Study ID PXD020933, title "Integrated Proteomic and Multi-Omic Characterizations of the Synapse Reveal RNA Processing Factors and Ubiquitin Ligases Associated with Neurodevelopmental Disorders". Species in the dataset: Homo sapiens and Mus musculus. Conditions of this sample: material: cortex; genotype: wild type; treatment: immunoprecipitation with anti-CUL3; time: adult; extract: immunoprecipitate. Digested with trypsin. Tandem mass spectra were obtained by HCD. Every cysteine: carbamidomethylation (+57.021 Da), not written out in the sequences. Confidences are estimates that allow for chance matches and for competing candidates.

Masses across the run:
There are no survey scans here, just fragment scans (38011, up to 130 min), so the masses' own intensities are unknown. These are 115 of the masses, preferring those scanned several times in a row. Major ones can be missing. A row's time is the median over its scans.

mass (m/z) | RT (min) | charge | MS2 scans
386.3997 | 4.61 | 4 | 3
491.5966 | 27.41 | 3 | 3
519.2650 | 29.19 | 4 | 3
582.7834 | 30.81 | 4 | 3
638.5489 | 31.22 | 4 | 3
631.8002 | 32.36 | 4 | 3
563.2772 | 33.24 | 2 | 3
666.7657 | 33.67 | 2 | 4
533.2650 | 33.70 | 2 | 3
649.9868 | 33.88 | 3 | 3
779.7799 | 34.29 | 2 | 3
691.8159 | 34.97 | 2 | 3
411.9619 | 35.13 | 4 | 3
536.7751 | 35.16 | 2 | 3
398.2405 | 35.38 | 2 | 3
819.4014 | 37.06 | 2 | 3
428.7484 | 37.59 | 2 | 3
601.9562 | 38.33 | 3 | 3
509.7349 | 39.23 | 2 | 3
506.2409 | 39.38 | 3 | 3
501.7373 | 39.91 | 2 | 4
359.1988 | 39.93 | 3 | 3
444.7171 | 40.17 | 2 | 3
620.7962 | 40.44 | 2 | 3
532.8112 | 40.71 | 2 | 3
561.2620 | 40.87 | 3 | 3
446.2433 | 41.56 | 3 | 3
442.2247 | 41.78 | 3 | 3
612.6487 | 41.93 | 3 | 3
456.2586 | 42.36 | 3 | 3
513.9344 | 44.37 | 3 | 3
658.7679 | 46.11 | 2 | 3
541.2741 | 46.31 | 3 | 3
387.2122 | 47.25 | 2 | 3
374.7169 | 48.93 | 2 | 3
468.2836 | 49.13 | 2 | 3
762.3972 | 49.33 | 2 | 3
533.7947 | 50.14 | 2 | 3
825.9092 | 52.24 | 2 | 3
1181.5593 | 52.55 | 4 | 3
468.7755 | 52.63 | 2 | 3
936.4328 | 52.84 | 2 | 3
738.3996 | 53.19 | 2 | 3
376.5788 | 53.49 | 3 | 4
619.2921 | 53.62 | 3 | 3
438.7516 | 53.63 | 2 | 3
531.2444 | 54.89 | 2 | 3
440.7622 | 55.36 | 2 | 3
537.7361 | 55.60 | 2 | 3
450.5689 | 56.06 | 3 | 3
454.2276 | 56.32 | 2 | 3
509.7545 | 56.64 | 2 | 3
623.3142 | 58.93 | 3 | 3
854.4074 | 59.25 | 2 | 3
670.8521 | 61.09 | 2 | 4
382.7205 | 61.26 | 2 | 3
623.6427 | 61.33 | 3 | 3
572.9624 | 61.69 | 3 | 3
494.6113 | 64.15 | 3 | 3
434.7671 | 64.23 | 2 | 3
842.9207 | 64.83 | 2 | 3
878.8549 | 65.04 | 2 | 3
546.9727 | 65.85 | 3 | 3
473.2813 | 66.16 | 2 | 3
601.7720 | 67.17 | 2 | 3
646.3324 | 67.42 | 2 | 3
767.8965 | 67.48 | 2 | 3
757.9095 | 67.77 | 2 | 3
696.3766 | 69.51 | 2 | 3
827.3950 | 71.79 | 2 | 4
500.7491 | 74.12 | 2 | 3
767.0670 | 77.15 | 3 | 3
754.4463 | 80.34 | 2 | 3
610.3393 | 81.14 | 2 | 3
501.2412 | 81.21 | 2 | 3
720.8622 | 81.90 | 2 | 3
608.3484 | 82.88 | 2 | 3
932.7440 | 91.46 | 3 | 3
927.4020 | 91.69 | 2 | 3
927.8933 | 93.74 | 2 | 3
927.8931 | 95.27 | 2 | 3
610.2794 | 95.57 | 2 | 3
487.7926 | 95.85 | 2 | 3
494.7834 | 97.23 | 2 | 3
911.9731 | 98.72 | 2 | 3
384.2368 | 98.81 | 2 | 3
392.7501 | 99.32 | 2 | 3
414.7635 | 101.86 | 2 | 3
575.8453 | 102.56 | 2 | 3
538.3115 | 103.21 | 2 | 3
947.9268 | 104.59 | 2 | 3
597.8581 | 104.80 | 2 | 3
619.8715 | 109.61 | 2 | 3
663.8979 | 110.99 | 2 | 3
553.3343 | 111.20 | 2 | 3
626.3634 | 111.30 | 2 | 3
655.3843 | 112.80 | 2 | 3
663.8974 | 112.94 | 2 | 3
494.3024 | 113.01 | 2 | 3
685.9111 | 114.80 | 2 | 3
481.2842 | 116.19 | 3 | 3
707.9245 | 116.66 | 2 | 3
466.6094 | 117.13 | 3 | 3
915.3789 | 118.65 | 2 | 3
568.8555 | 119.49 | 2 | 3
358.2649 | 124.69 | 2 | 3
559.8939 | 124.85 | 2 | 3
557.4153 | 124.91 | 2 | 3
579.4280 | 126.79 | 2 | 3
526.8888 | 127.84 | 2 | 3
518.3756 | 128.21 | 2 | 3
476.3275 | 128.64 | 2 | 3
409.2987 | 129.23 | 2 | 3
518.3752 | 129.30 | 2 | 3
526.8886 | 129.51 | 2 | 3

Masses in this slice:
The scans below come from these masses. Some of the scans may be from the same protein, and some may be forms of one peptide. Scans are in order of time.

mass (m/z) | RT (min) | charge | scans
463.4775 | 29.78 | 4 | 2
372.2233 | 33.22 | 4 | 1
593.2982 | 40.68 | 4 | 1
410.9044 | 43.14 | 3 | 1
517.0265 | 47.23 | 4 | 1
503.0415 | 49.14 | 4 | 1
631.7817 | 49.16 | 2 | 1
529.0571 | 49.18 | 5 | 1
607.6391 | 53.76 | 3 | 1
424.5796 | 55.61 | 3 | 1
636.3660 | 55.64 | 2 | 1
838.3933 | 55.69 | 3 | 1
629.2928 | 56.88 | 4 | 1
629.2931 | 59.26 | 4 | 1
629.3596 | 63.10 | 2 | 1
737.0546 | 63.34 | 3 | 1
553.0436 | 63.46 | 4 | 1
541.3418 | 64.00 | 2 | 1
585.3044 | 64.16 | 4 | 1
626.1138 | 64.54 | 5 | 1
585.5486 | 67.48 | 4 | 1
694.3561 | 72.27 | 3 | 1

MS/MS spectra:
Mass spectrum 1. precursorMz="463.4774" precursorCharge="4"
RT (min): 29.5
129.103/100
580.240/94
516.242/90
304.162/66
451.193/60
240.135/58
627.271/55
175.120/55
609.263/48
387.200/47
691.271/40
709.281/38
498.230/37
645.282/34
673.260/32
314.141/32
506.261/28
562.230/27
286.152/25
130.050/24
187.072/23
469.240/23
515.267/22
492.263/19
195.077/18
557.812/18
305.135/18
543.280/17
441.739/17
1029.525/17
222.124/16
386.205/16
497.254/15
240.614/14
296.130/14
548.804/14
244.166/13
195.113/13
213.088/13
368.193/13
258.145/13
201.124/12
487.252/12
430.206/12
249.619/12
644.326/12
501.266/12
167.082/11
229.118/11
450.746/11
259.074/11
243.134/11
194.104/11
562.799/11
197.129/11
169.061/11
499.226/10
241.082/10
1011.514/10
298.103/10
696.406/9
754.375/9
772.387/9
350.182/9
Ions assigned: 169.06 (EG-H2O internal), 175.12 (y1), 187.07 (EG internal), 201.12 (VE-CO internal), 229.12 (VE internal), 240.14 (b2-H2O), 243.13 (EL internal), 258.15 (b2), 286.15 (y2-H2O), 304.16 (y2), 368.19 (b3-H2O), 386.21 (b3), 387.20 (y3-CH4SO), 441.74 (b8-H2O^2), 450.75 (b8^2), 451.19 (y3), 469.24 (b4-H2O), 487.25 (b4), 506.26 (b9-H2O^2), 515.27 (b9^2), 516.24 (y4-CH4SO), 562.23 (y4-H2O), 562.80 (b10-H2O^2), 580.24 (y4), 645.28 (y5-CH4SO), 691.27 (y5-H2O), 696.41 (b6-H2O), 709.28 (y5), 1011.51 (b9-H2O), 1029.53 (b9)
Proposed sequence: EKQTKVEGELEEM(+15.99)ER, 99%
From: Myosin-10 (Myh10, Q61879)

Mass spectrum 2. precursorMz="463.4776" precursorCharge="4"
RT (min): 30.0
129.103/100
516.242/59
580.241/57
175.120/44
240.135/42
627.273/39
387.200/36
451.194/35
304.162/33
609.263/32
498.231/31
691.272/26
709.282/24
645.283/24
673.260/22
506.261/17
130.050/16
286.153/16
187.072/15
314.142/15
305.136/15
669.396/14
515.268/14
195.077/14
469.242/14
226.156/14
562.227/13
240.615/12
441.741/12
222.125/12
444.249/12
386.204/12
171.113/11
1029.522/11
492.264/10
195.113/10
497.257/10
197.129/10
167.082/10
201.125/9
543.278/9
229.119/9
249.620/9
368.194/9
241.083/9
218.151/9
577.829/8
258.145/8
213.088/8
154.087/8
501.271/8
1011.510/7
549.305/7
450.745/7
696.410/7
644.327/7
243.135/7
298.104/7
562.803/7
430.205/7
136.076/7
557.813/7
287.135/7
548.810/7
The same precursor as scan 1. The peaks in common include scan 1's b8^2, b9, b9^2, y1, y2, y3, y4 and y5.
Ions assigned: 175.12 (y1), 240.14 (b2-H2O), 258.15 (b2), 286.15 (y2-H2O), 287.14 (y2-NH3), 304.16 (y2), 368.19 (b3-H2O), 386.20 (b3), 387.20 (y3-CH4SO), 441.74 (b8-H2O^2), 450.75 (b8^2), 451.19 (y3), 469.24 (b4-H2O), 506.26 (b9-H2O^2), 515.27 (b9^2), 516.24 (y4-CH4SO), 562.23 (y4-H2O), 562.80 (b10-H2O^2), 580.24 (y4), 645.28 (y5-CH4SO), 691.27 (y5-H2O), 696.41 (b6-H2O), 709.28 (y5), 1011.51 (b9-H2O), 1029.52 (b9)
Proposed sequence: EKQTKVEGELEEM(+15.99)ER, 99%
From: Myosin-10 (Myh10, Q61879)

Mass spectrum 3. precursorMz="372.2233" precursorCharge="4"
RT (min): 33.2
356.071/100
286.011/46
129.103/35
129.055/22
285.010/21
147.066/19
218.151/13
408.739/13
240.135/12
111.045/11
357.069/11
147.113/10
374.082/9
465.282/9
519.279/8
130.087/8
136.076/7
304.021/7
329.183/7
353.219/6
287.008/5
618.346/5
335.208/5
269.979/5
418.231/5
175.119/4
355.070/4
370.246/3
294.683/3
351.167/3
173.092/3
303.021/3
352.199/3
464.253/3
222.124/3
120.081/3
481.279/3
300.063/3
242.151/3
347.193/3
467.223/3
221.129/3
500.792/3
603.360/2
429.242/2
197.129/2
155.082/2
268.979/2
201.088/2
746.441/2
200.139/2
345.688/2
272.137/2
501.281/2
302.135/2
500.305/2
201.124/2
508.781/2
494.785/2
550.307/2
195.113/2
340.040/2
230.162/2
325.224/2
Ions assigned: 129.10 (y1-H2O), 130.09 (y1-NH3), 147.11 (y1), 200.14 (y2-H2O), 201.12 (y2-NH3), 218.15 (y2), 240.14 (b2-NH3), 329.18 (y3-H2O), 347.19 (y3), 353.22 (b3-NH3), 370.25 (b3), 418.23 (y4), 429.24 (y8-H2O^2), 481.28 (b4-NH3), 494.79 (y9^2), 519.28 (y5), 550.31 (y10-NH3^2), 618.35 (y6), 746.44 (y7)
Proposed sequence: QKLQLEKVTAEAK, 99%
From: Myosin-10 (Myh10, Q61879) (or a close relative)

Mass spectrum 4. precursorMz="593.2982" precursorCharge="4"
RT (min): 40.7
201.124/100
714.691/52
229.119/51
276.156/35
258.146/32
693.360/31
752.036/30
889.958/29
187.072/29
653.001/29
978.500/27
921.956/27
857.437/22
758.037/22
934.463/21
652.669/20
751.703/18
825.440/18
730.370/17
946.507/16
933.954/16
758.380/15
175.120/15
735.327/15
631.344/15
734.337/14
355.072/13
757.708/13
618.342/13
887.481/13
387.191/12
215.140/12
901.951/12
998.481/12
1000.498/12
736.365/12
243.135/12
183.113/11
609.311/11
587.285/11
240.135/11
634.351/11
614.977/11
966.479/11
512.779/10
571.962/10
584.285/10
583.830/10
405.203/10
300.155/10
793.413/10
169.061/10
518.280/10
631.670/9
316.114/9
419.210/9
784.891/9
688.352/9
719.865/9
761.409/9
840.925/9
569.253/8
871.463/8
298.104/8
Ions assigned: 169.06 (EG-H2O internal), 187.07 (EG internal), 201.12 (a2), 215.14 (EL-CO internal), 229.12 (b2), 243.14 (EL internal), 258.15 (a3), 276.16 (y2), 298.10 (EGE-H2O internal), 300.16 (GEL internal), 316.11 (EGE internal), 387.19 (y3-H2O), 405.20 (y3), 512.78 (y8^2), 518.28 (y4), 571.96 (y13^3), 614.98 (y14^3), 652.67 (y15^3), 653.00 (y15^3 isotope), 714.69 (y17^3), 757.71 (y18^3), 758.04 (y18^3 isotope), 825.44 (y13-CH4SO^2), 857.44 (y13^2), 887.48 (y7), 889.96 (y14-CH4SO^2), 921.96 (y14^2), 946.51 (y15-CH4SO^2), 978.50 (y15^2)
Proposed sequence: VEGELEEM(+15.99)ERKHQQLLEEK, 99%
From: Myosin-10 (Myh10, Q61879)

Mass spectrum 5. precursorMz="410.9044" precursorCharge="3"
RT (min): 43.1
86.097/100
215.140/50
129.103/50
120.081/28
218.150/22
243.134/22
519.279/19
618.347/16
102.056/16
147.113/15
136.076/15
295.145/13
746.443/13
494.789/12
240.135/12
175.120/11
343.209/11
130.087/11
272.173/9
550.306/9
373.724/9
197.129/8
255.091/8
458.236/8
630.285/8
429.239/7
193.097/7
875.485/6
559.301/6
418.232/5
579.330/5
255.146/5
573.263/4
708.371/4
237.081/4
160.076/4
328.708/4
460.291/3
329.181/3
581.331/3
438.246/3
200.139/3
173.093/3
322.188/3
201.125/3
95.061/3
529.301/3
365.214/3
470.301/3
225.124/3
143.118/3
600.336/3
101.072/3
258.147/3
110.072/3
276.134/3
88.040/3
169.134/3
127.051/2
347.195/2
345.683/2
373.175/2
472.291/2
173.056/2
Relative to scan 3, the neutral mass is about 255.17 Da lighter. Recurring here: scan 3's y1, y2, y3, y4, y5, y6, y7 and y9^2.
Ions assigned: 86.10 (imm L/I), 102.06 (imm E), 129.10 (y1-H2O), 130.09 (y1-NH3), 147.11 (y1), 173.09 (TA internal), 200.14 (y2-H2O), 201.13 (y2-NH3), 215.14 (a2), 218.15 (y2), 225.12 (b2-H2O), 240.14 (EK-H2O internal), 243.13 (b2), 258.15 (EK internal), 329.18 (y3-H2O), 347.20 (y3), 365.21 (y7-NH3^2), 373.18 (TAEA internal), 373.72 (y7^2), 418.23 (y4), 429.24 (y8-H2O^2), 438.25 (y8^2), 470.30 (LEKV internal), 494.79 (y9^2), 519.28 (y5), 550.31 (y10-H2O^2), 600.34 (y6-H2O), 618.35 (y6), 746.44 (y7), 875.49 (y8)
Proposed sequence: LQ(+0.98)LEKVTAEAK, 99%
From: Myosin-10 (Myh10, Q61879) (or a close relative)

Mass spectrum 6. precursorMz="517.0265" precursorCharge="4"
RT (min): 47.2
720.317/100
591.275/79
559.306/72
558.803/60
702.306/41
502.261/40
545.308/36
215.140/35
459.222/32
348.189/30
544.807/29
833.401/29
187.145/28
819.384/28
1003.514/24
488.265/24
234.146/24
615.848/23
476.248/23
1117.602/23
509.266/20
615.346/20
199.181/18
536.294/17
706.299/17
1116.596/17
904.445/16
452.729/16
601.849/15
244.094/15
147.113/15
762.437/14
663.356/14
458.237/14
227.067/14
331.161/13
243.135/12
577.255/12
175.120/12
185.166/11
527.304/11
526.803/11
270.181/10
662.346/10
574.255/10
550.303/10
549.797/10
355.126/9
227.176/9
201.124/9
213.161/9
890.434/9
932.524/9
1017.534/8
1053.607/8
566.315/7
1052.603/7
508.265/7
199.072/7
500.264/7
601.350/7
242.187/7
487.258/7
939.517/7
Ions assigned: 147.11 (y1), 185.17 (VL-CO internal), 199.18 (LL-CO internal), 213.16 (VL internal), 215.14 (LE-CO internal), 227.18 (LL internal), 234.15 (y2), 242.19 (b2), 243.14 (LE internal), 244.09 (DQ internal), 331.16 (y3-NH3), 348.19 (y3), 452.73 (b7^2), 458.24 (y4-H2O), 459.22 (y4-NH3), 476.25 (y4), 502.26 (b8^2), 549.80 (b9-H2O^2), 550.30 (b9-H2O^2 isotope), 558.80 (b9^2), 559.31 (b9^2 isotope), 591.28 (y5), 615.35 (b10^2), 615.85 (b10^2 isotope), 702.31 (y6-H2O), 720.32 (y6), 833.40 (y7), 904.45 (b7), 939.52 (b8-CH4SO), 1003.51 (b8), 1052.60 (b9-CH4SO), 1053.61 (b9-CH4SO isotope), 1116.60 (b9), 1117.60 (b9 isotope)
Proposed sequence: IKKM(+15.99)EEEVLLLEDQNSK isolated at M+3, 99%
From: Myosin-10 (Myh10, Q61879)

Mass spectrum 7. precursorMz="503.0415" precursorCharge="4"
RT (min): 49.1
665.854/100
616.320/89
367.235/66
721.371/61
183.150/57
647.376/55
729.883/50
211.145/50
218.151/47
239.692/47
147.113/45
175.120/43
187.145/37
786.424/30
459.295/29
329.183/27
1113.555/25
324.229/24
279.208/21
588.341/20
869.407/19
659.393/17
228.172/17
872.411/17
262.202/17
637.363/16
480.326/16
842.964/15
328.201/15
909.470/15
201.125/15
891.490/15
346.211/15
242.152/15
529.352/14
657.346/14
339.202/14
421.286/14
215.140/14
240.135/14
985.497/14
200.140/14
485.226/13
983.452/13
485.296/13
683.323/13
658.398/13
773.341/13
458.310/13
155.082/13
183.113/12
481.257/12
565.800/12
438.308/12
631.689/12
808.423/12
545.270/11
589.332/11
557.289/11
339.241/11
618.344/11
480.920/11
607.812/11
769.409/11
Ions assigned: 147.11 (y1), 200.14 (y2-H2O), 201.13 (y2-NH3), 211.15 (b2-NH3), 218.15 (y2), 228.17 (b2), 242.15 (LQ internal), 324.23 (PLL internal), 328.20 (y3-H2O), 329.18 (y3-NH3), 339.24 (KPL internal), 346.21 (y3), 421.29 (b4-NH3), 438.31 (b4), 459.30 (y4), 557.29 (y9-NH3^2), 565.80 (y9^2), 588.34 (y5), 607.81 (y10-NH3^2), 616.32 (y10^2), 637.36 (y16^3), 657.35 (y11-NH3^2), 665.85 (y11^2), 721.37 (y12-NH3^2), 729.88 (y12^2), 786.42 (y13^2), 842.96 (y14^2), 891.49 (y15^2), 1113.56 (y9-NH3)
Proposed sequence: VKPLLQVTRQEEELQAK, 99%
From: Myosin-10 (Myh10, Q61879)

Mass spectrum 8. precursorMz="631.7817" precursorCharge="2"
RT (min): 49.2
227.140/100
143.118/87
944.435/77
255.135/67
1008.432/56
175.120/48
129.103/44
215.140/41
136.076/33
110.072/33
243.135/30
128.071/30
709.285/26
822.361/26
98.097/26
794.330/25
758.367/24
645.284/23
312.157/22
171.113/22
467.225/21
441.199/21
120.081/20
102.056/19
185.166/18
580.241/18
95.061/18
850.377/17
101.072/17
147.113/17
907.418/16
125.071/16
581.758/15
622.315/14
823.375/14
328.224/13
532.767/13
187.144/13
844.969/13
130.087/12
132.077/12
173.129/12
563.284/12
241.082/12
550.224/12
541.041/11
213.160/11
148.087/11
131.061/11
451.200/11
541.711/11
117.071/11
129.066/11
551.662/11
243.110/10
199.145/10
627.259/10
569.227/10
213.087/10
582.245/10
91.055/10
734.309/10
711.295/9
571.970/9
Compared with scan 1, the neutral mass is about 588.33 Da lighter. Recurring here: that scan's y1, y3, y4 and y5. Moved by the same mass: that scan's b9 to 441.20 (b4 here).
Ions assigned: 98.10 (a1), 102.06 (imm E), 175.12 (y1), 227.14 (a2), 255.14 (b2), 312.16 (b3), 441.20 (b4), 451.20 (y3), 580.24 (y4), 645.28 (y5-CH4SO), 709.29 (y5), 758.37 (y6-CH4SO), 822.36 (y6), 944.44 (y8-CH4SO), 1008.43 (y8)
Proposed sequence: (+26.02)-VEGELEEM(+15.99)ER, 80%
From: Myosin-10 (Myh10, Q61879), if the peptide is right

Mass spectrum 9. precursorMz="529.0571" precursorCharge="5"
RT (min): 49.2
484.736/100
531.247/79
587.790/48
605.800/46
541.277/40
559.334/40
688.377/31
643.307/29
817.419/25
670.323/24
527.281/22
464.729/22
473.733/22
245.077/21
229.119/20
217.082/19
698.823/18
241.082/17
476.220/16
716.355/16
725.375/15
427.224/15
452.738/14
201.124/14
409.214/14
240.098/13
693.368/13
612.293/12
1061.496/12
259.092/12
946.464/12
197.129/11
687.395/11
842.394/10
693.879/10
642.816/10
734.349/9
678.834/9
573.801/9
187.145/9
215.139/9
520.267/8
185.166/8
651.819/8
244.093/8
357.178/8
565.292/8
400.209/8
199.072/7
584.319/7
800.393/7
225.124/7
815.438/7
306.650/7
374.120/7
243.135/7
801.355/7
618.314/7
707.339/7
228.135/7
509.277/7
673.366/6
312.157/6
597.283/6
Ions assigned: 215.14 (LE-CO internal), 217.08 (DE-CO internal), 225.12 (LE-H2O internal), 229.12 (b4-H2O^2), 241.08 (EE-H2O internal), 243.14 (LE internal), 244.09 (QD internal), 245.08 (DE internal), 259.09 (EE internal), 306.65 (b5^2), 357.18 (IQD internal), 374.12 (DEE internal), 400.21 (y7-H2O^2), 409.21 (y7^2), 427.22 (b7^2), 464.73 (y8-H2O^2), 473.73 (y8^2), 476.22 (b8-NH3^2), 484.74 (b8^2), 531.25 (y9^2), 541.28 (b9^2), 559.33 (y5), 587.79 (y10^2), 597.28 (b10-NH3^2), 605.80 (b10^2), 612.29 (b5), 642.82 (y11-H2O^2), 643.31 (y11-NH3^2), 651.82 (y11^2), 670.32 (b11^2), 688.38 (y6), 707.34 (y12-H2O^2), 725.38 (b6), 734.35 (b12^2), 800.39 (y7-NH3), 817.42 (y7), 946.46 (y8), 1061.50 (y9)
Proposed sequence: KM(+15.99)QAHIQDLEEQLDEEEGARQK, 99%
From: Myosin-10 (Myh10, Q61879)

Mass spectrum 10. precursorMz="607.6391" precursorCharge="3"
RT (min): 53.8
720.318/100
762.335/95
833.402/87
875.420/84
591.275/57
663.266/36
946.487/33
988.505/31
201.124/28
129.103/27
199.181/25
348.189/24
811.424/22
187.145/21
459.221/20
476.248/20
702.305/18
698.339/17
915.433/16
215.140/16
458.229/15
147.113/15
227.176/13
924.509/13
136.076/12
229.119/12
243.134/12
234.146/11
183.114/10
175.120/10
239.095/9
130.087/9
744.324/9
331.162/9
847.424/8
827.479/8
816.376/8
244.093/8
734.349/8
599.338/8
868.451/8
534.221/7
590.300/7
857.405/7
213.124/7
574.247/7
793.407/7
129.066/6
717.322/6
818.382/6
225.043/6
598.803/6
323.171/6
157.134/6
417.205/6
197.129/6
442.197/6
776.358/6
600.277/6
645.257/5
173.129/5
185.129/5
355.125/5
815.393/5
Ions assigned: 129.10 (y1-H2O), 130.09 (y1-NH3), 147.11 (y1), 199.18 (LL-CO internal), 201.12 (EV-CO internal), 215.14 (LE-CO internal), 227.18 (LL internal), 229.12 (EV internal), 234.15 (y2), 243.13 (LE internal), 244.09 (DQ internal), 331.16 (y3-NH3), 348.19 (y3), 417.21 (y7^2), 459.22 (y4-NH3), 476.25 (y4), 534.22 (b4), 574.25 (y5-NH3), 591.28 (y5), 645.26 (b5-H2O), 663.27 (b5), 698.34 (b6-CH4SO), 702.31 (y6-H2O), 720.32 (y6), 744.32 (b6-H2O), 762.34 (b6), 811.42 (b7-CH4SO), 815.39 (y7-H2O), 816.38 (y7-NH3), 833.40 (y7), 847.42 (a7), 857.41 (b7-H2O), 875.42 (b7), 924.51 (b8-CH4SO), 946.49 (y8), 988.51 (b8)
Proposed sequence: KM(+15.99)EEEVLLLEDQNSK, 99%
From: Myosin-10 (Myh10, Q61879)

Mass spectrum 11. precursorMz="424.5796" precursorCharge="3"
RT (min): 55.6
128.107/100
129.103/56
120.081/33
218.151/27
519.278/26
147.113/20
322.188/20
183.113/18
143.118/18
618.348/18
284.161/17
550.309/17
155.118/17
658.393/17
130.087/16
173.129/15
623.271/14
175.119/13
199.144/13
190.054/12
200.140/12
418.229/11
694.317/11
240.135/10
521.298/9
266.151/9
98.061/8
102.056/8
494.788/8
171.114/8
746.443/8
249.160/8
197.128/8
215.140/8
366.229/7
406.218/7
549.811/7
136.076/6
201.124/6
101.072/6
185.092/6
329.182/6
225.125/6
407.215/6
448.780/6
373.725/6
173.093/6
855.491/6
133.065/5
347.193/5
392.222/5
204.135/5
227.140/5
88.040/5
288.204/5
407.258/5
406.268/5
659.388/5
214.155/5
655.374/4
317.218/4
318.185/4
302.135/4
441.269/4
Against scan 5, this peptide measures about 41.03 Da heavier. Shared peaks include that scan's y2, y3, y4, y5, y6, y7, y7^2 and y9^2. Moved by the same mass: that scan's b2 to 284.16.
Ions assigned: 101.07 (imm Q), 102.06 (imm E), 128.11 (a1), 129.10 (y1-H2O), 130.09 (y1-NH3), 147.11 (y1), 200.14 (y2-H2O), 201.12 (y2-NH3), 218.15 (y2), 266.15 (b2-H2O), 284.16 (b2), 302.14 (TAE internal), 329.18 (y3-H2O), 347.19 (y3), 373.73 (y7^2), 418.23 (y4), 494.79 (y9^2), 519.28 (y5), 549.81 (y10-H2O^2), 550.31 (y10-NH3^2), 618.35 (y6), 746.44 (y7)
Proposed sequence: (+42.01)-LQLEKVTAEAK, 85%
From: Myosin-10 (Myh10, Q61879) (or a close relative)

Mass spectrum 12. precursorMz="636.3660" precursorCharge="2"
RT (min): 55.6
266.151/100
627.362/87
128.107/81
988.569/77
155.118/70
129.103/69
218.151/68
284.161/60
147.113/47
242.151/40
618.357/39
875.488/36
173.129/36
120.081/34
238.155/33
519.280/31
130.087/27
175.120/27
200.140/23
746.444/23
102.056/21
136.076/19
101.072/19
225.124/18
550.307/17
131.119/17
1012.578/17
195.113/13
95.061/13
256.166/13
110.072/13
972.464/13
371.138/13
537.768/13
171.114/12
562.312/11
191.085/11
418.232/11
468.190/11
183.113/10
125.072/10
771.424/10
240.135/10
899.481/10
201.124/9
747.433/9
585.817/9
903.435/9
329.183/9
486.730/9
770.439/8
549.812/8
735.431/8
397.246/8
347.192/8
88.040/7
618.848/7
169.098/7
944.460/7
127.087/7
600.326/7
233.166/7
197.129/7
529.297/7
Same neutral mass as scan 11, at another charge and at about the same time. Recurring here: that scan's b2, y1, y2, y3, y4, y5 and y7.
Ions assigned: 101.07 (imm Q), 102.06 (imm E), 128.11 (a1), 129.10 (y1-H2O), 130.09 (y1-NH3), 147.11 (y1), 200.14 (y2-H2O), 201.12 (y2-NH3), 218.15 (y2), 242.15 (QL internal), 256.17 (a2), 266.15 (b2-H2O), 284.16 (b2), 329.18 (y3-H2O), 347.19 (y3), 397.25 (b3), 418.23 (y4), 519.28 (y5), 549.81 (y10-H2O^2), 550.31 (y10-NH3^2), 627.36 (precursor-H2O^2), 746.44 (y7), 875.49 (y8), 988.57 (y9)
Proposed sequence: (+42.01)-LQLEKVTAEAK, 90%
From: Myosin-10 (Myh10, Q61879) (or a close relative)

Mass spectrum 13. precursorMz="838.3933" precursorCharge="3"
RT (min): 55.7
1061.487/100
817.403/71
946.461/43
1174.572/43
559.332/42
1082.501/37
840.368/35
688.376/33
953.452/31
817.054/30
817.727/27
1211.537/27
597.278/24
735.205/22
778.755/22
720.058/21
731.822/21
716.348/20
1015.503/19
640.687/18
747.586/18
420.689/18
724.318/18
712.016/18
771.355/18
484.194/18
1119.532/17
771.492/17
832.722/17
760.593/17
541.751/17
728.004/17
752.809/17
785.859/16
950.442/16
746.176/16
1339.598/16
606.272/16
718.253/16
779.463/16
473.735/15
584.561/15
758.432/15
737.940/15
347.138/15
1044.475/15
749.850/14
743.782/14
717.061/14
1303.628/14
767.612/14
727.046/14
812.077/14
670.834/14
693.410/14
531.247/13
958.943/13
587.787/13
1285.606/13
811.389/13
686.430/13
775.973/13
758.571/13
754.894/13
Compared with scan 9, this peptide measures about 128.09 Da lighter. Recurring here: that scan's y5, y6, y8, y8^2, y9, y9^2 and y10^2. Moved by the same mass, divided by the ion's charge: scan 9's b5 to 484.19 (b4 here), b6 to 597.28 (b5 here), b8^2 to 420.69 (b7^2 here), b10^2 to 541.75 (b9^2 here), b11^2 to 606.27 (b10^2 here).
Ions assigned: 347.14 (b3), 420.69 (b7^2), 473.74 (y8^2), 484.19 (b4), 531.25 (y9^2), 541.75 (b9^2), 559.33 (y5), 587.79 (y10^2), 597.28 (b5), 606.27 (b10^2), 688.38 (y6), 716.35 (y12^2), 817.05 (precursor-CH4SO^3), 832.72 (precursor-NH3^3), 840.37 (b7), 946.46 (y8), 950.44 (y16-NH3^2), 953.45 (b8), 958.94 (y16^2), 1061.49 (y9), 1082.50 (b9), 1119.53 (y19^2), 1174.57 (y10), 1211.54 (b10), 1285.61 (y11-NH3), 1339.60 (b11)
Proposed sequence: M(+15.99)QAHIQDLEEQLDEEEGARQK, 99%
From: Myosin-10 (Myh10, Q61879)

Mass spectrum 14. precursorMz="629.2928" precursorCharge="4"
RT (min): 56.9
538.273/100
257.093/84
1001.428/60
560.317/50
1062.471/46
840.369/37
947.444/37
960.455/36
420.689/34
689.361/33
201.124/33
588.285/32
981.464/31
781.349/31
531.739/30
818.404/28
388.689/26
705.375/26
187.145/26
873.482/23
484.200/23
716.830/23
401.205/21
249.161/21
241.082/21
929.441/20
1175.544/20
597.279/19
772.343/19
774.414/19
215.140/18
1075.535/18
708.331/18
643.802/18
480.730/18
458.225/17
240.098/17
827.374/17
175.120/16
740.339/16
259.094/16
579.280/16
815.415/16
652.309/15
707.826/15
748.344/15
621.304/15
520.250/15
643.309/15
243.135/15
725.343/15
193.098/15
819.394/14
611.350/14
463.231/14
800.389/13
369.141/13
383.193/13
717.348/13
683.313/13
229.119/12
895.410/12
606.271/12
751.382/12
Against scan 13, this peptide measures about 0.98 Da heavier. The peaks in common include scan 13's b4, b5, b7, b7^2 and b10^2. Moved by the same mass, divided by the ion's charge: scan 13's y5 to 560.32, y6 to 689.36, y8 to 947.44, y9 to 1062.47, y9^2 to 531.74.
Ions assigned: 201.12 (DL-CO internal), 215.14 (LE-CO internal), 229.12 (DL internal), 241.08 (EE-H2O internal), 243.14 (LE internal), 259.09 (EE internal), 420.69 (b7^2), 484.20 (b4), 531.74 (y9^2), 560.32 (y5), 579.28 (b5-H2O), 588.29 (y10^2), 597.28 (b5), 606.27 (b10^2), 643.31 (y11-H2O^2), 643.80 (y11-NH3^2), 652.31 (y11^2), 689.36 (y6), 707.83 (y12-H2O^2), 708.33 (y12-NH3^2), 716.83 (y12^2), 725.34 (b6), 772.34 (y13-H2O^2), 781.35 (y13^2), 800.39 (y7-H2O), 818.40 (y7), 840.37 (b7), 895.41 (y15^2), 929.44 (y8-H2O), 947.44 (y8), 1062.47 (y9), 1175.54 (y10)
Proposed sequence: M(+15.99)QAHIQDLEEQLDEEEGARQ(+0.98)K, 90%
From: Myosin-10 (Myh10, Q61879)

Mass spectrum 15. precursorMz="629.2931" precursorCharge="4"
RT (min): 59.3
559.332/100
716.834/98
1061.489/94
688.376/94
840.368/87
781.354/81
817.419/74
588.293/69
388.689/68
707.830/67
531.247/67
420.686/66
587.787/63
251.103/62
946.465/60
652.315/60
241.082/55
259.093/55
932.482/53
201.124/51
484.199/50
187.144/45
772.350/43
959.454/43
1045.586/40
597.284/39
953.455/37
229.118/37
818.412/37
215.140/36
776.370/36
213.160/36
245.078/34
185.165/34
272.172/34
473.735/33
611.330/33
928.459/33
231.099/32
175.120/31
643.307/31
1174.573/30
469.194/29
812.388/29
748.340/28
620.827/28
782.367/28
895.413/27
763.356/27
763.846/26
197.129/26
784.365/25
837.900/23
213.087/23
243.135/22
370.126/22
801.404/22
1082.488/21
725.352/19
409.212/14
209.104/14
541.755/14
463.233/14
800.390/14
The same precursor as scan 14, but 2 min later. A modification may sit on another residue here, which would move the fragments between the two sites. Recurring here: scan 14's b5, b6, b7, b7^2, y11^2, y12^2, y13^2 and y15^2.
Ions assigned: 201.12 (DL-CO internal), 209.10 (AH internal), 215.14 (LE-CO internal), 229.12 (DL internal), 231.10 (EE-CO internal), 241.08 (EE-H2O internal), 243.14 (LE internal), 245.08 (DE internal), 259.09 (EE internal), 409.21 (y7^2), 420.69 (b7^2), 473.74 (y8^2), 484.20 (b4), 531.25 (y9^2), 541.76 (b9^2), 559.33 (y5), 587.79 (y10^2), 588.29 (y10^2 isotope), 597.28 (b5), 643.31 (y11-H2O^2), 652.32 (y11^2), 688.38 (y6), 707.83 (y12-H2O^2), 716.83 (y12^2), 725.35 (b6), 772.35 (y13-H2O^2), 776.37 (b7-CH4SO), 781.35 (y13^2), 800.39 (y7-NH3), 817.42 (y7), 837.90 (y14^2), 840.37 (b7), 895.41 (y15^2), 928.46 (y8-H2O), 946.47 (y8), 953.46 (b8), 959.45 (y16^2), 1061.49 (y9), 1082.49 (b9), 1174.57 (y10)
Proposed sequence: M(+15.99)QAHIQDLEEQ(+0.98)LDEEEGARQK, 98%
From: Myosin-10 (Myh10, Q61879)

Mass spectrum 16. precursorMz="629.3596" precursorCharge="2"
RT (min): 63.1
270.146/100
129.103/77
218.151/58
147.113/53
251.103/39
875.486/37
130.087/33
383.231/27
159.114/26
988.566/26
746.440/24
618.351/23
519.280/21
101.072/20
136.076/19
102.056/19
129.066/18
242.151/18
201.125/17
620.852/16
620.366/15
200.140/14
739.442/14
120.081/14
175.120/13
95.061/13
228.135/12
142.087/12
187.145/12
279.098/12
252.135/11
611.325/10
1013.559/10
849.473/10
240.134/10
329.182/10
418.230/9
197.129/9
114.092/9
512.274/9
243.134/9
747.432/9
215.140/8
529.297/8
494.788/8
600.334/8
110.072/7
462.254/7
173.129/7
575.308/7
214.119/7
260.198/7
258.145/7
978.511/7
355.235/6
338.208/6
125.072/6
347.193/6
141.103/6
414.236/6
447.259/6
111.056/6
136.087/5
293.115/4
Compared with scan 11, the neutral mass is about 14.01 Da lighter. The peaks in common include scan 11's y1, y2, y3, y4, y5, y6, y7 and y9^2. Shifted by that mass: that scan's b2 to 270.15.
Ions assigned: 101.07 (imm Q), 102.06 (imm E), 114.09 (a1), 129.10 (y1-H2O), 130.09 (y1-NH3), 142.09 (b1), 147.11 (y1), 200.14 (y2-H2O), 201.13 (y2-NH3), 215.14 (LE-CO internal), 218.15 (y2), 240.13 (EK-H2O internal), 242.15 (a2), 243.13 (LE internal), 252.14 (b2-H2O), 258.15 (EK internal), 270.15 (b2), 329.18 (y3-H2O), 347.19 (y3), 355.24 (a3), 383.23 (b3), 418.23 (y4), 447.26 (b8-H2O^2), 494.79 (y9^2), 512.27 (b4), 519.28 (y5), 600.33 (y6-H2O), 618.35 (y6), 620.85 (precursor-NH3^2), 739.44 (b6), 746.44 (y7), 875.49 (y8), 988.57 (y9)
Proposed sequence: (+27.99)-LQLEKVTAEAK, 90%
From: Myosin-10 (Myh10, Q61879) (or a close relative)

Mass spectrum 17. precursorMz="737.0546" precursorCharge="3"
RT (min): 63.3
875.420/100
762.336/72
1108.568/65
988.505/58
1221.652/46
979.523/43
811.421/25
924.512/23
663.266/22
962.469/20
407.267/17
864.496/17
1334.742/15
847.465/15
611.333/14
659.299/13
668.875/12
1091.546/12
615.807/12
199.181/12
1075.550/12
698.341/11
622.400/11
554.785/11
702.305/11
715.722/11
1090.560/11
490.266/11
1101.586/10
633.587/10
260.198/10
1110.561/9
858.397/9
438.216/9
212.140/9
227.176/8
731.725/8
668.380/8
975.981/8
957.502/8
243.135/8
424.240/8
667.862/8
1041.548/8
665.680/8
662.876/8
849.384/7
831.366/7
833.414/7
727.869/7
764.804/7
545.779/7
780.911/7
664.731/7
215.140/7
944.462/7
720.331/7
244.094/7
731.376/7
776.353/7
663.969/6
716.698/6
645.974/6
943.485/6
Against scan 10, this peptide measures about 388.25 Da heavier. Shared peaks include scan 10's b5, b6, b7 and b8. Moved by the same mass: that scan's y2 to 622.40 (y5 here), y4 to 864.50 (y7 here), y5 to 979.52 (y8 here), y6 to 1108.57 (y9 here), y7 to 1221.65 (y10 here).
Ions assigned: 199.18 (LL-CO internal), 212.14 (b2-CH4SO), 215.14 (LE-CO internal), 227.18 (LL internal), 243.14 (LE internal), 244.09 (DQ internal), 260.20 (y2), 407.27 (y3), 424.24 (y7-NH3^2), 438.22 (b7^2), 490.27 (y8^2), 545.78 (y9-H2O^2), 554.79 (y9^2), 611.33 (y10^2), 622.40 (y5), 663.27 (b5), 698.34 (b6-CH4SO), 715.72 (precursor-CH4SO^3), 731.38 (precursor-NH3^3), 762.34 (b6), 811.42 (b7-CH4SO), 847.47 (y7-NH3), 858.40 (b7-NH3), 864.50 (y7), 875.42 (b7), 924.51 (b8-CH4SO), 979.52 (y8), 988.51 (b8), 1090.56 (y9-H2O), 1091.55 (y9-NH3), 1101.59 (b9), 1108.57 (y9), 1221.65 (y10), 1334.74 (y11)
Proposed sequence: KM(+15.99)EEEVLLLEDQNSKFIK, 99%
From: Myosin-10 (Myh10, Q61879)

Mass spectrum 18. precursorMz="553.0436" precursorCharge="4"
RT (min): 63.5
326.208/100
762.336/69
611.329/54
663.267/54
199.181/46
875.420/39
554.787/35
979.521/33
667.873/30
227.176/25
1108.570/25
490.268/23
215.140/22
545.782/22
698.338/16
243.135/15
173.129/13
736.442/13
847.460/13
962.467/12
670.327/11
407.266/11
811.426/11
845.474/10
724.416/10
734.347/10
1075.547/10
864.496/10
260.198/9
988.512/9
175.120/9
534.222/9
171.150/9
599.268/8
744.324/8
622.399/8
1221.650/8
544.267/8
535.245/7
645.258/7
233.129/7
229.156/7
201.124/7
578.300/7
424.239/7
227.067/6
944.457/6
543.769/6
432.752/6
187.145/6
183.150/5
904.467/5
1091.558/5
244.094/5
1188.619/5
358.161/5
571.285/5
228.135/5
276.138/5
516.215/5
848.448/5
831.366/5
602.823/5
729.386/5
The same neutral mass as scan 17, in a different charge state and at about the same time. Shared peaks include that scan's y5, y7, y8, y8^2, y9, y9^2, y10 and y10^2.
Ions assigned: 199.18 (LL-CO internal), 215.14 (LE-CO internal), 227.18 (LL internal), 243.14 (LE internal), 244.09 (DQ internal), 260.20 (y2), 276.14 (b2), 358.16 (EEV internal), 407.27 (y3), 424.24 (y7-NH3^2), 432.75 (y7^2), 490.27 (y8^2), 516.22 (b4-H2O), 534.22 (b4), 545.78 (y9-H2O^2), 554.79 (y9^2), 599.27 (b5-CH4SO), 602.82 (y10-NH3^2), 611.33 (y10^2), 622.40 (y5), 645.26 (b5-H2O), 663.27 (b5), 667.87 (y11^2), 698.34 (b6-CH4SO), 724.42 (y12^2), 736.44 (y6), 744.32 (b6-H2O), 762.34 (b6), 811.43 (b7-CH4SO), 847.46 (y7-NH3), 864.50 (y7), 875.42 (b7), 979.52 (y8), 988.51 (b8), 1108.57 (y9), 1221.65 (y10)
Proposed sequence: KM(+15.99)EEEVLLLEDQNSKFIK, 99%
From: Myosin-10 (Myh10, Q61879)

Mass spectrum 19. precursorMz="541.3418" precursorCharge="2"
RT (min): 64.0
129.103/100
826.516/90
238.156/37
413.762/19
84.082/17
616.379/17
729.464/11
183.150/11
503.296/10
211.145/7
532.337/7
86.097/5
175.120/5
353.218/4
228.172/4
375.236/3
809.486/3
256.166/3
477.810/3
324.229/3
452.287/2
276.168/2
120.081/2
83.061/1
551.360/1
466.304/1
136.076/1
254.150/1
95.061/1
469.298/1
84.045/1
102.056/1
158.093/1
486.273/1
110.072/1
Ions assigned: 84.05 (imm Q-NH3), 84.08 (imm K-NH3), 86.10 (imm L/I), 158.09 (y1-NH3), 175.12 (y1), 183.15 (PL-CO internal), 211.15 (PL internal), 228.17 (a2), 238.16 (b2-H2O), 256.17 (b2), 276.17 (y2), 324.23 (PLL internal), 353.22 (b3), 375.24 (y3), 413.76 (y7^2), 452.29 (PLLQ internal), 466.30 (b4), 469.30 (y8-NH3^2), 477.81 (y8^2), 486.27 (y4-NH3), 503.30 (y4), 532.34 (precursor-H2O^2), 551.36 (PLLQV internal), 616.38 (y5), 729.46 (y6), 809.49 (y7-NH3), 826.52 (y7)
Proposed sequence: (+27.99)-VKPLLQVTR, 90%
From: Myosin-10 (Myh10, Q61879) (or a close relative)

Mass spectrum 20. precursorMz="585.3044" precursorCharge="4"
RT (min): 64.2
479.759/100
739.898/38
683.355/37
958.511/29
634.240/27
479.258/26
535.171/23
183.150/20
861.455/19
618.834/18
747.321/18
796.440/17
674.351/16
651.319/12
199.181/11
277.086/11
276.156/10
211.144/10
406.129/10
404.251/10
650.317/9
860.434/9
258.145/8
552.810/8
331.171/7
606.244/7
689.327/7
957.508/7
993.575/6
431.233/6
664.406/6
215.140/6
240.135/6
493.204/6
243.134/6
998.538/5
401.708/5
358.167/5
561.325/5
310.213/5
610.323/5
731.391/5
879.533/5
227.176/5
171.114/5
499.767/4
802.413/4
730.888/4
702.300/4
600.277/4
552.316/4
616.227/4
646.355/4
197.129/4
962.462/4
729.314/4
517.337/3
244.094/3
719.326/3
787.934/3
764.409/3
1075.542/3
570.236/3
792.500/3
Ions assigned: 199.18 (LL-CO internal), 215.14 (LE-CO internal), 227.18 (LL internal), 243.13 (LE internal), 244.09 (DQ internal), 258.15 (y2-H2O), 276.16 (y2), 277.09 (b2), 404.25 (y3), 406.13 (b3), 517.34 (y4), 535.17 (b4), 552.32 (y9-H2O^2), 552.81 (y9-NH3^2), 561.33 (y9^2), 606.24 (a5), 610.32 (y10-NH3^2), 616.23 (b5-H2O), 618.83 (y10^2), 634.24 (b5), 664.41 (y5), 674.35 (y11-H2O^2), 683.36 (y11^2), 719.33 (a6), 729.31 (b6-H2O), 730.89 (y12-H2O^2), 731.39 (y12-NH3^2), 739.90 (y12^2), 747.32 (b6), 787.93 (y13-NH3^2), 792.50 (y6), 796.44 (y13^2), 879.53 (y7), 993.58 (y8)
Proposed sequence: M(+15.99)EEEVLLLEDQNSKFIKEK, 99%
From: Myosin-10 (Myh10, Q61879)

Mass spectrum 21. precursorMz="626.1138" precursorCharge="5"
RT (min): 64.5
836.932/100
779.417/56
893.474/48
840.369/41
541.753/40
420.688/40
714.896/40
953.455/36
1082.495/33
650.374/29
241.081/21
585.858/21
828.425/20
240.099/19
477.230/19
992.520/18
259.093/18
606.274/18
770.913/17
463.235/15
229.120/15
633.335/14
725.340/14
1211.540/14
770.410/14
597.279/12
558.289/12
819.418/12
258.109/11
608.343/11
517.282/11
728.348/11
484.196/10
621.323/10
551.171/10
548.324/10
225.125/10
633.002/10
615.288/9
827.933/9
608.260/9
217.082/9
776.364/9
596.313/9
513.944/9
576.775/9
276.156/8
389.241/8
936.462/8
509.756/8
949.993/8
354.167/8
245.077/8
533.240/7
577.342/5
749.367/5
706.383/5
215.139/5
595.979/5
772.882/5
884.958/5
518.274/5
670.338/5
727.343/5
Ions assigned: 217.08 (DE-CO internal), 229.12 (DL internal), 240.10 (EQ-H2O internal), 241.08 (EE-H2O internal), 245.08 (DE internal), 258.11 (EQ internal), 259.09 (EE internal), 276.16 (y2), 354.17 (b6-H2O^2), 389.24 (y3), 420.69 (b7^2), 477.23 (b8^2), 484.20 (b4), 533.24 (b9-NH3^2), 541.75 (b9^2), 558.29 (y14^3), 577.34 (y10-NH3^2), 585.86 (y10^2), 595.98 (y15^3), 596.31 (y15^3 isotope), 597.28 (b5), 606.27 (b10^2), 650.37 (y11^2), 706.38 (y12-NH3^2), 714.90 (y12^2), 725.34 (b6), 770.41 (y13-H2O^2), 770.91 (y13-H2O^2 isotope), 779.42 (y13^2), 827.93 (y14-H2O^2), 828.43 (y14-NH3^2), 836.93 (y14^2), 840.37 (b7), 884.96 (y15-NH3^2), 893.47 (y15^2), 953.46 (b8), 1082.50 (b9), 1211.54 (b10)
Proposed sequence: M(+15.99)QAHIQDLEEQLDEEEGARQKLQLEK isolated at M+2, 95%
From: Myosin-10 (Myh10, Q61879)

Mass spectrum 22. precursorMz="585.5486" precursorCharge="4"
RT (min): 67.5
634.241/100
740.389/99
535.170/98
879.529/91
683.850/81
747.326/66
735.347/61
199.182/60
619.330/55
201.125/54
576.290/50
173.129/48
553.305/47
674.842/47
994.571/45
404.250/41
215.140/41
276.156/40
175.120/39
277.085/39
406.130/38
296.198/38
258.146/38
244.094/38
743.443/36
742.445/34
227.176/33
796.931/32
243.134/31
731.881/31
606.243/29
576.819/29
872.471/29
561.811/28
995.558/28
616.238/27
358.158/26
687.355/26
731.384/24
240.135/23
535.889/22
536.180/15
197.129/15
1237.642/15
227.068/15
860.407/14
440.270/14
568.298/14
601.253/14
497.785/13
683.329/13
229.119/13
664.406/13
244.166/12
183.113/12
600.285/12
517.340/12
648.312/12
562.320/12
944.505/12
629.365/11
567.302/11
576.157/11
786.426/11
Against scan 20, the neutral mass is about 0.98 Da heavier. Recurring here: scan 20's b4, b5, b6, y2, y3, y4, y5 and y7. Shifted by that mass, divided by the ion's charge: that scan's y8 to 994.57, y9^2 to 561.81, y10^2 to 619.33, y11^2 to 683.85, y12^2 to 740.39.
Ions assigned: 199.18 (LL-CO internal), 201.13 (EV-CO internal), 215.14 (LE-CO internal), 227.18 (LL internal), 229.12 (EV internal), 243.13 (LE internal), 244.09 (DQ internal), 258.15 (y2-H2O), 276.16 (y2), 277.09 (b2), 404.25 (y3), 406.13 (b3), 440.27 (y7^2), 497.79 (y8^2), 517.34 (y4), 535.17 (b4), 553.31 (y9-NH3^2), 561.81 (y9^2), 606.24 (a5), 616.24 (b5-H2O), 619.33 (y10^2), 634.24 (b5), 664.41 (y5), 674.84 (y11-H2O^2), 683.33 (b6-CH4SO), 683.85 (y11^2), 731.38 (y18^3), 731.88 (y12-NH3^2), 740.39 (y12^2), 747.33 (b6), 796.93 (y13^2), 860.41 (b7), 879.53 (y7), 994.57 (y8), 1237.64 (y10)
Proposed sequence: M(+15.99)EEEVLLLEDQN(+0.98)SKFIKEK, 98%
From: Myosin-10 (Myh10, Q61879)

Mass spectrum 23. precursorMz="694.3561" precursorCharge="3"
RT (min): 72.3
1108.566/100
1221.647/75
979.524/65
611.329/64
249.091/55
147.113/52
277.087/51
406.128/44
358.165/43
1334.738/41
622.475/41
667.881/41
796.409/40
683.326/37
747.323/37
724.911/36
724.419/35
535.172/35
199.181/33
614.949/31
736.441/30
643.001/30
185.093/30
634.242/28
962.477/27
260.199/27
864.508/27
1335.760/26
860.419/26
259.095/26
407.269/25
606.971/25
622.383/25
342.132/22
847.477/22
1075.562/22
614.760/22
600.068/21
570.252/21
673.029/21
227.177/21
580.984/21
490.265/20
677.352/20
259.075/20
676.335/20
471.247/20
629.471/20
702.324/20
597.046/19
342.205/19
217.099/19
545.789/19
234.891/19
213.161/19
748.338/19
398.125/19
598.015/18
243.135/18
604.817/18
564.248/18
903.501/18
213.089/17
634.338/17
Against scan 17, the neutral mass is about 128.10 Da lighter. Shared peaks include that scan's y3, y7, y8, y8^2, y9, y10, y10^2 and y11. Moved by the same mass: scan 17's b5 to 535.17 (b4 here), b6 to 634.24 (b5 here), b7 to 747.32 (b6 here), b8 to 860.42 (b7 here).
Ions assigned: 147.11 (y1), 199.18 (LL-CO internal), 213.09 (b2-CH4SO), 213.16 (VL internal), 227.18 (LL internal), 243.14 (LE internal), 249.09 (a2), 259.08 (b2-H2O), 259.10 (EE internal), 260.20 (y2), 277.09 (b2), 342.13 (b3-CH4SO), 342.21 (EVL internal), 358.17 (EEV internal), 406.13 (b3), 407.27 (y3), 471.25 (EEVL internal), 490.27 (y8^2), 535.17 (b4), 545.79 (y9-H2O^2), 611.33 (y10^2), 622.38 (y5), 634.24 (b5), 667.88 (y11^2), 683.33 (b6-CH4SO), 724.42 (y12^2), 736.44 (y6), 747.32 (b6), 796.41 (b7-CH4SO), 847.48 (y7-NH3), 860.42 (b7), 864.51 (y7), 962.48 (y8-NH3), 979.52 (y8), 1108.57 (y9), 1221.65 (y10), 1334.74 (y11)
Proposed sequence: M(+15.99)EEEVLLLEDQNSKFIK, 99%
From: Myosin-10 (Myh10, Q61879)

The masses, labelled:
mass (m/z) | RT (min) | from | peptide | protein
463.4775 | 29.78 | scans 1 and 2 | EKQTKVEGELEEM(+15.99)ER | Myh10
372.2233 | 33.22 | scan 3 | QKLQLEKVTAEAK | Myh10 (or a close relative)
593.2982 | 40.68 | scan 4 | VEGELEEM(+15.99)ERKHQQLLEEK | Myh10
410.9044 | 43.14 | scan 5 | LQ(+0.98)LEKVTAEAK | Myh10 (or a close relative)
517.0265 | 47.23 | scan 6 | IKKM(+15.99)EEEVLLLEDQNSK isolated at M+3 | Myh10
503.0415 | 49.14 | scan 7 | VKPLLQVTRQEEELQAK | Myh10
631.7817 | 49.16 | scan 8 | (+26.02)-VEGELEEM(+15.99)ER (uncertain) | Myh10, if the peptide is right
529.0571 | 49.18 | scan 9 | KM(+15.99)QAHIQDLEEQLDEEEGARQK | Myh10
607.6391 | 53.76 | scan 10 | KM(+15.99)EEEVLLLEDQNSK | Myh10
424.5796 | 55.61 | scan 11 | (+42.01)-LQLEKVTAEAK | Myh10 (or a close relative)
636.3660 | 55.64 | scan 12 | (+42.01)-LQLEKVTAEAK | Myh10 (or a close relative)
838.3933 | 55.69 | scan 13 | M(+15.99)QAHIQDLEEQLDEEEGARQK | Myh10
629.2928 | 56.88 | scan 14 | M(+15.99)QAHIQDLEEQLDEEEGARQ(+0.98)K | Myh10
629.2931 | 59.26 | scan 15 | M(+15.99)QAHIQDLEEQ(+0.98)LDEEEGARQK | Myh10
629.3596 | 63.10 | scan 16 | (+27.99)-LQLEKVTAEAK | Myh10 (or a close relative)
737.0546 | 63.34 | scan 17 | KM(+15.99)EEEVLLLEDQNSKFIK | Myh10
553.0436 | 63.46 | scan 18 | KM(+15.99)EEEVLLLEDQNSKFIK | Myh10
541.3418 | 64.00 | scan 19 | (+27.99)-VKPLLQVTR | Myh10 (or a close relative)
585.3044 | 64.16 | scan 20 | M(+15.99)EEEVLLLEDQNSKFIKEK | Myh10
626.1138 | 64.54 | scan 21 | M(+15.99)QAHIQDLEEQLDEEEGARQKLQLEK isolated at M+2 | Myh10
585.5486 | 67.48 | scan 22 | M(+15.99)EEEVLLLEDQN(+0.98)SKFIKEK | Myh10
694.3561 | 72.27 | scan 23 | M(+15.99)EEEVLLLEDQNSKFIK | Myh10

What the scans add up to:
- Scans 1, 2, 3, 4, 5, 6, 7, 9, 10, 11, 12, 13, 14, 15, 16, 17, 18, 19, 20, 21, 22 and 23: 14 peptides of Myosin-10 (Myh10, Q61879). These scans cover residues 841-857, 866-889 and 947-1001 of its 1976 residues. 3 of the peptides could also come from a close relative. Scan 8 may belong here too.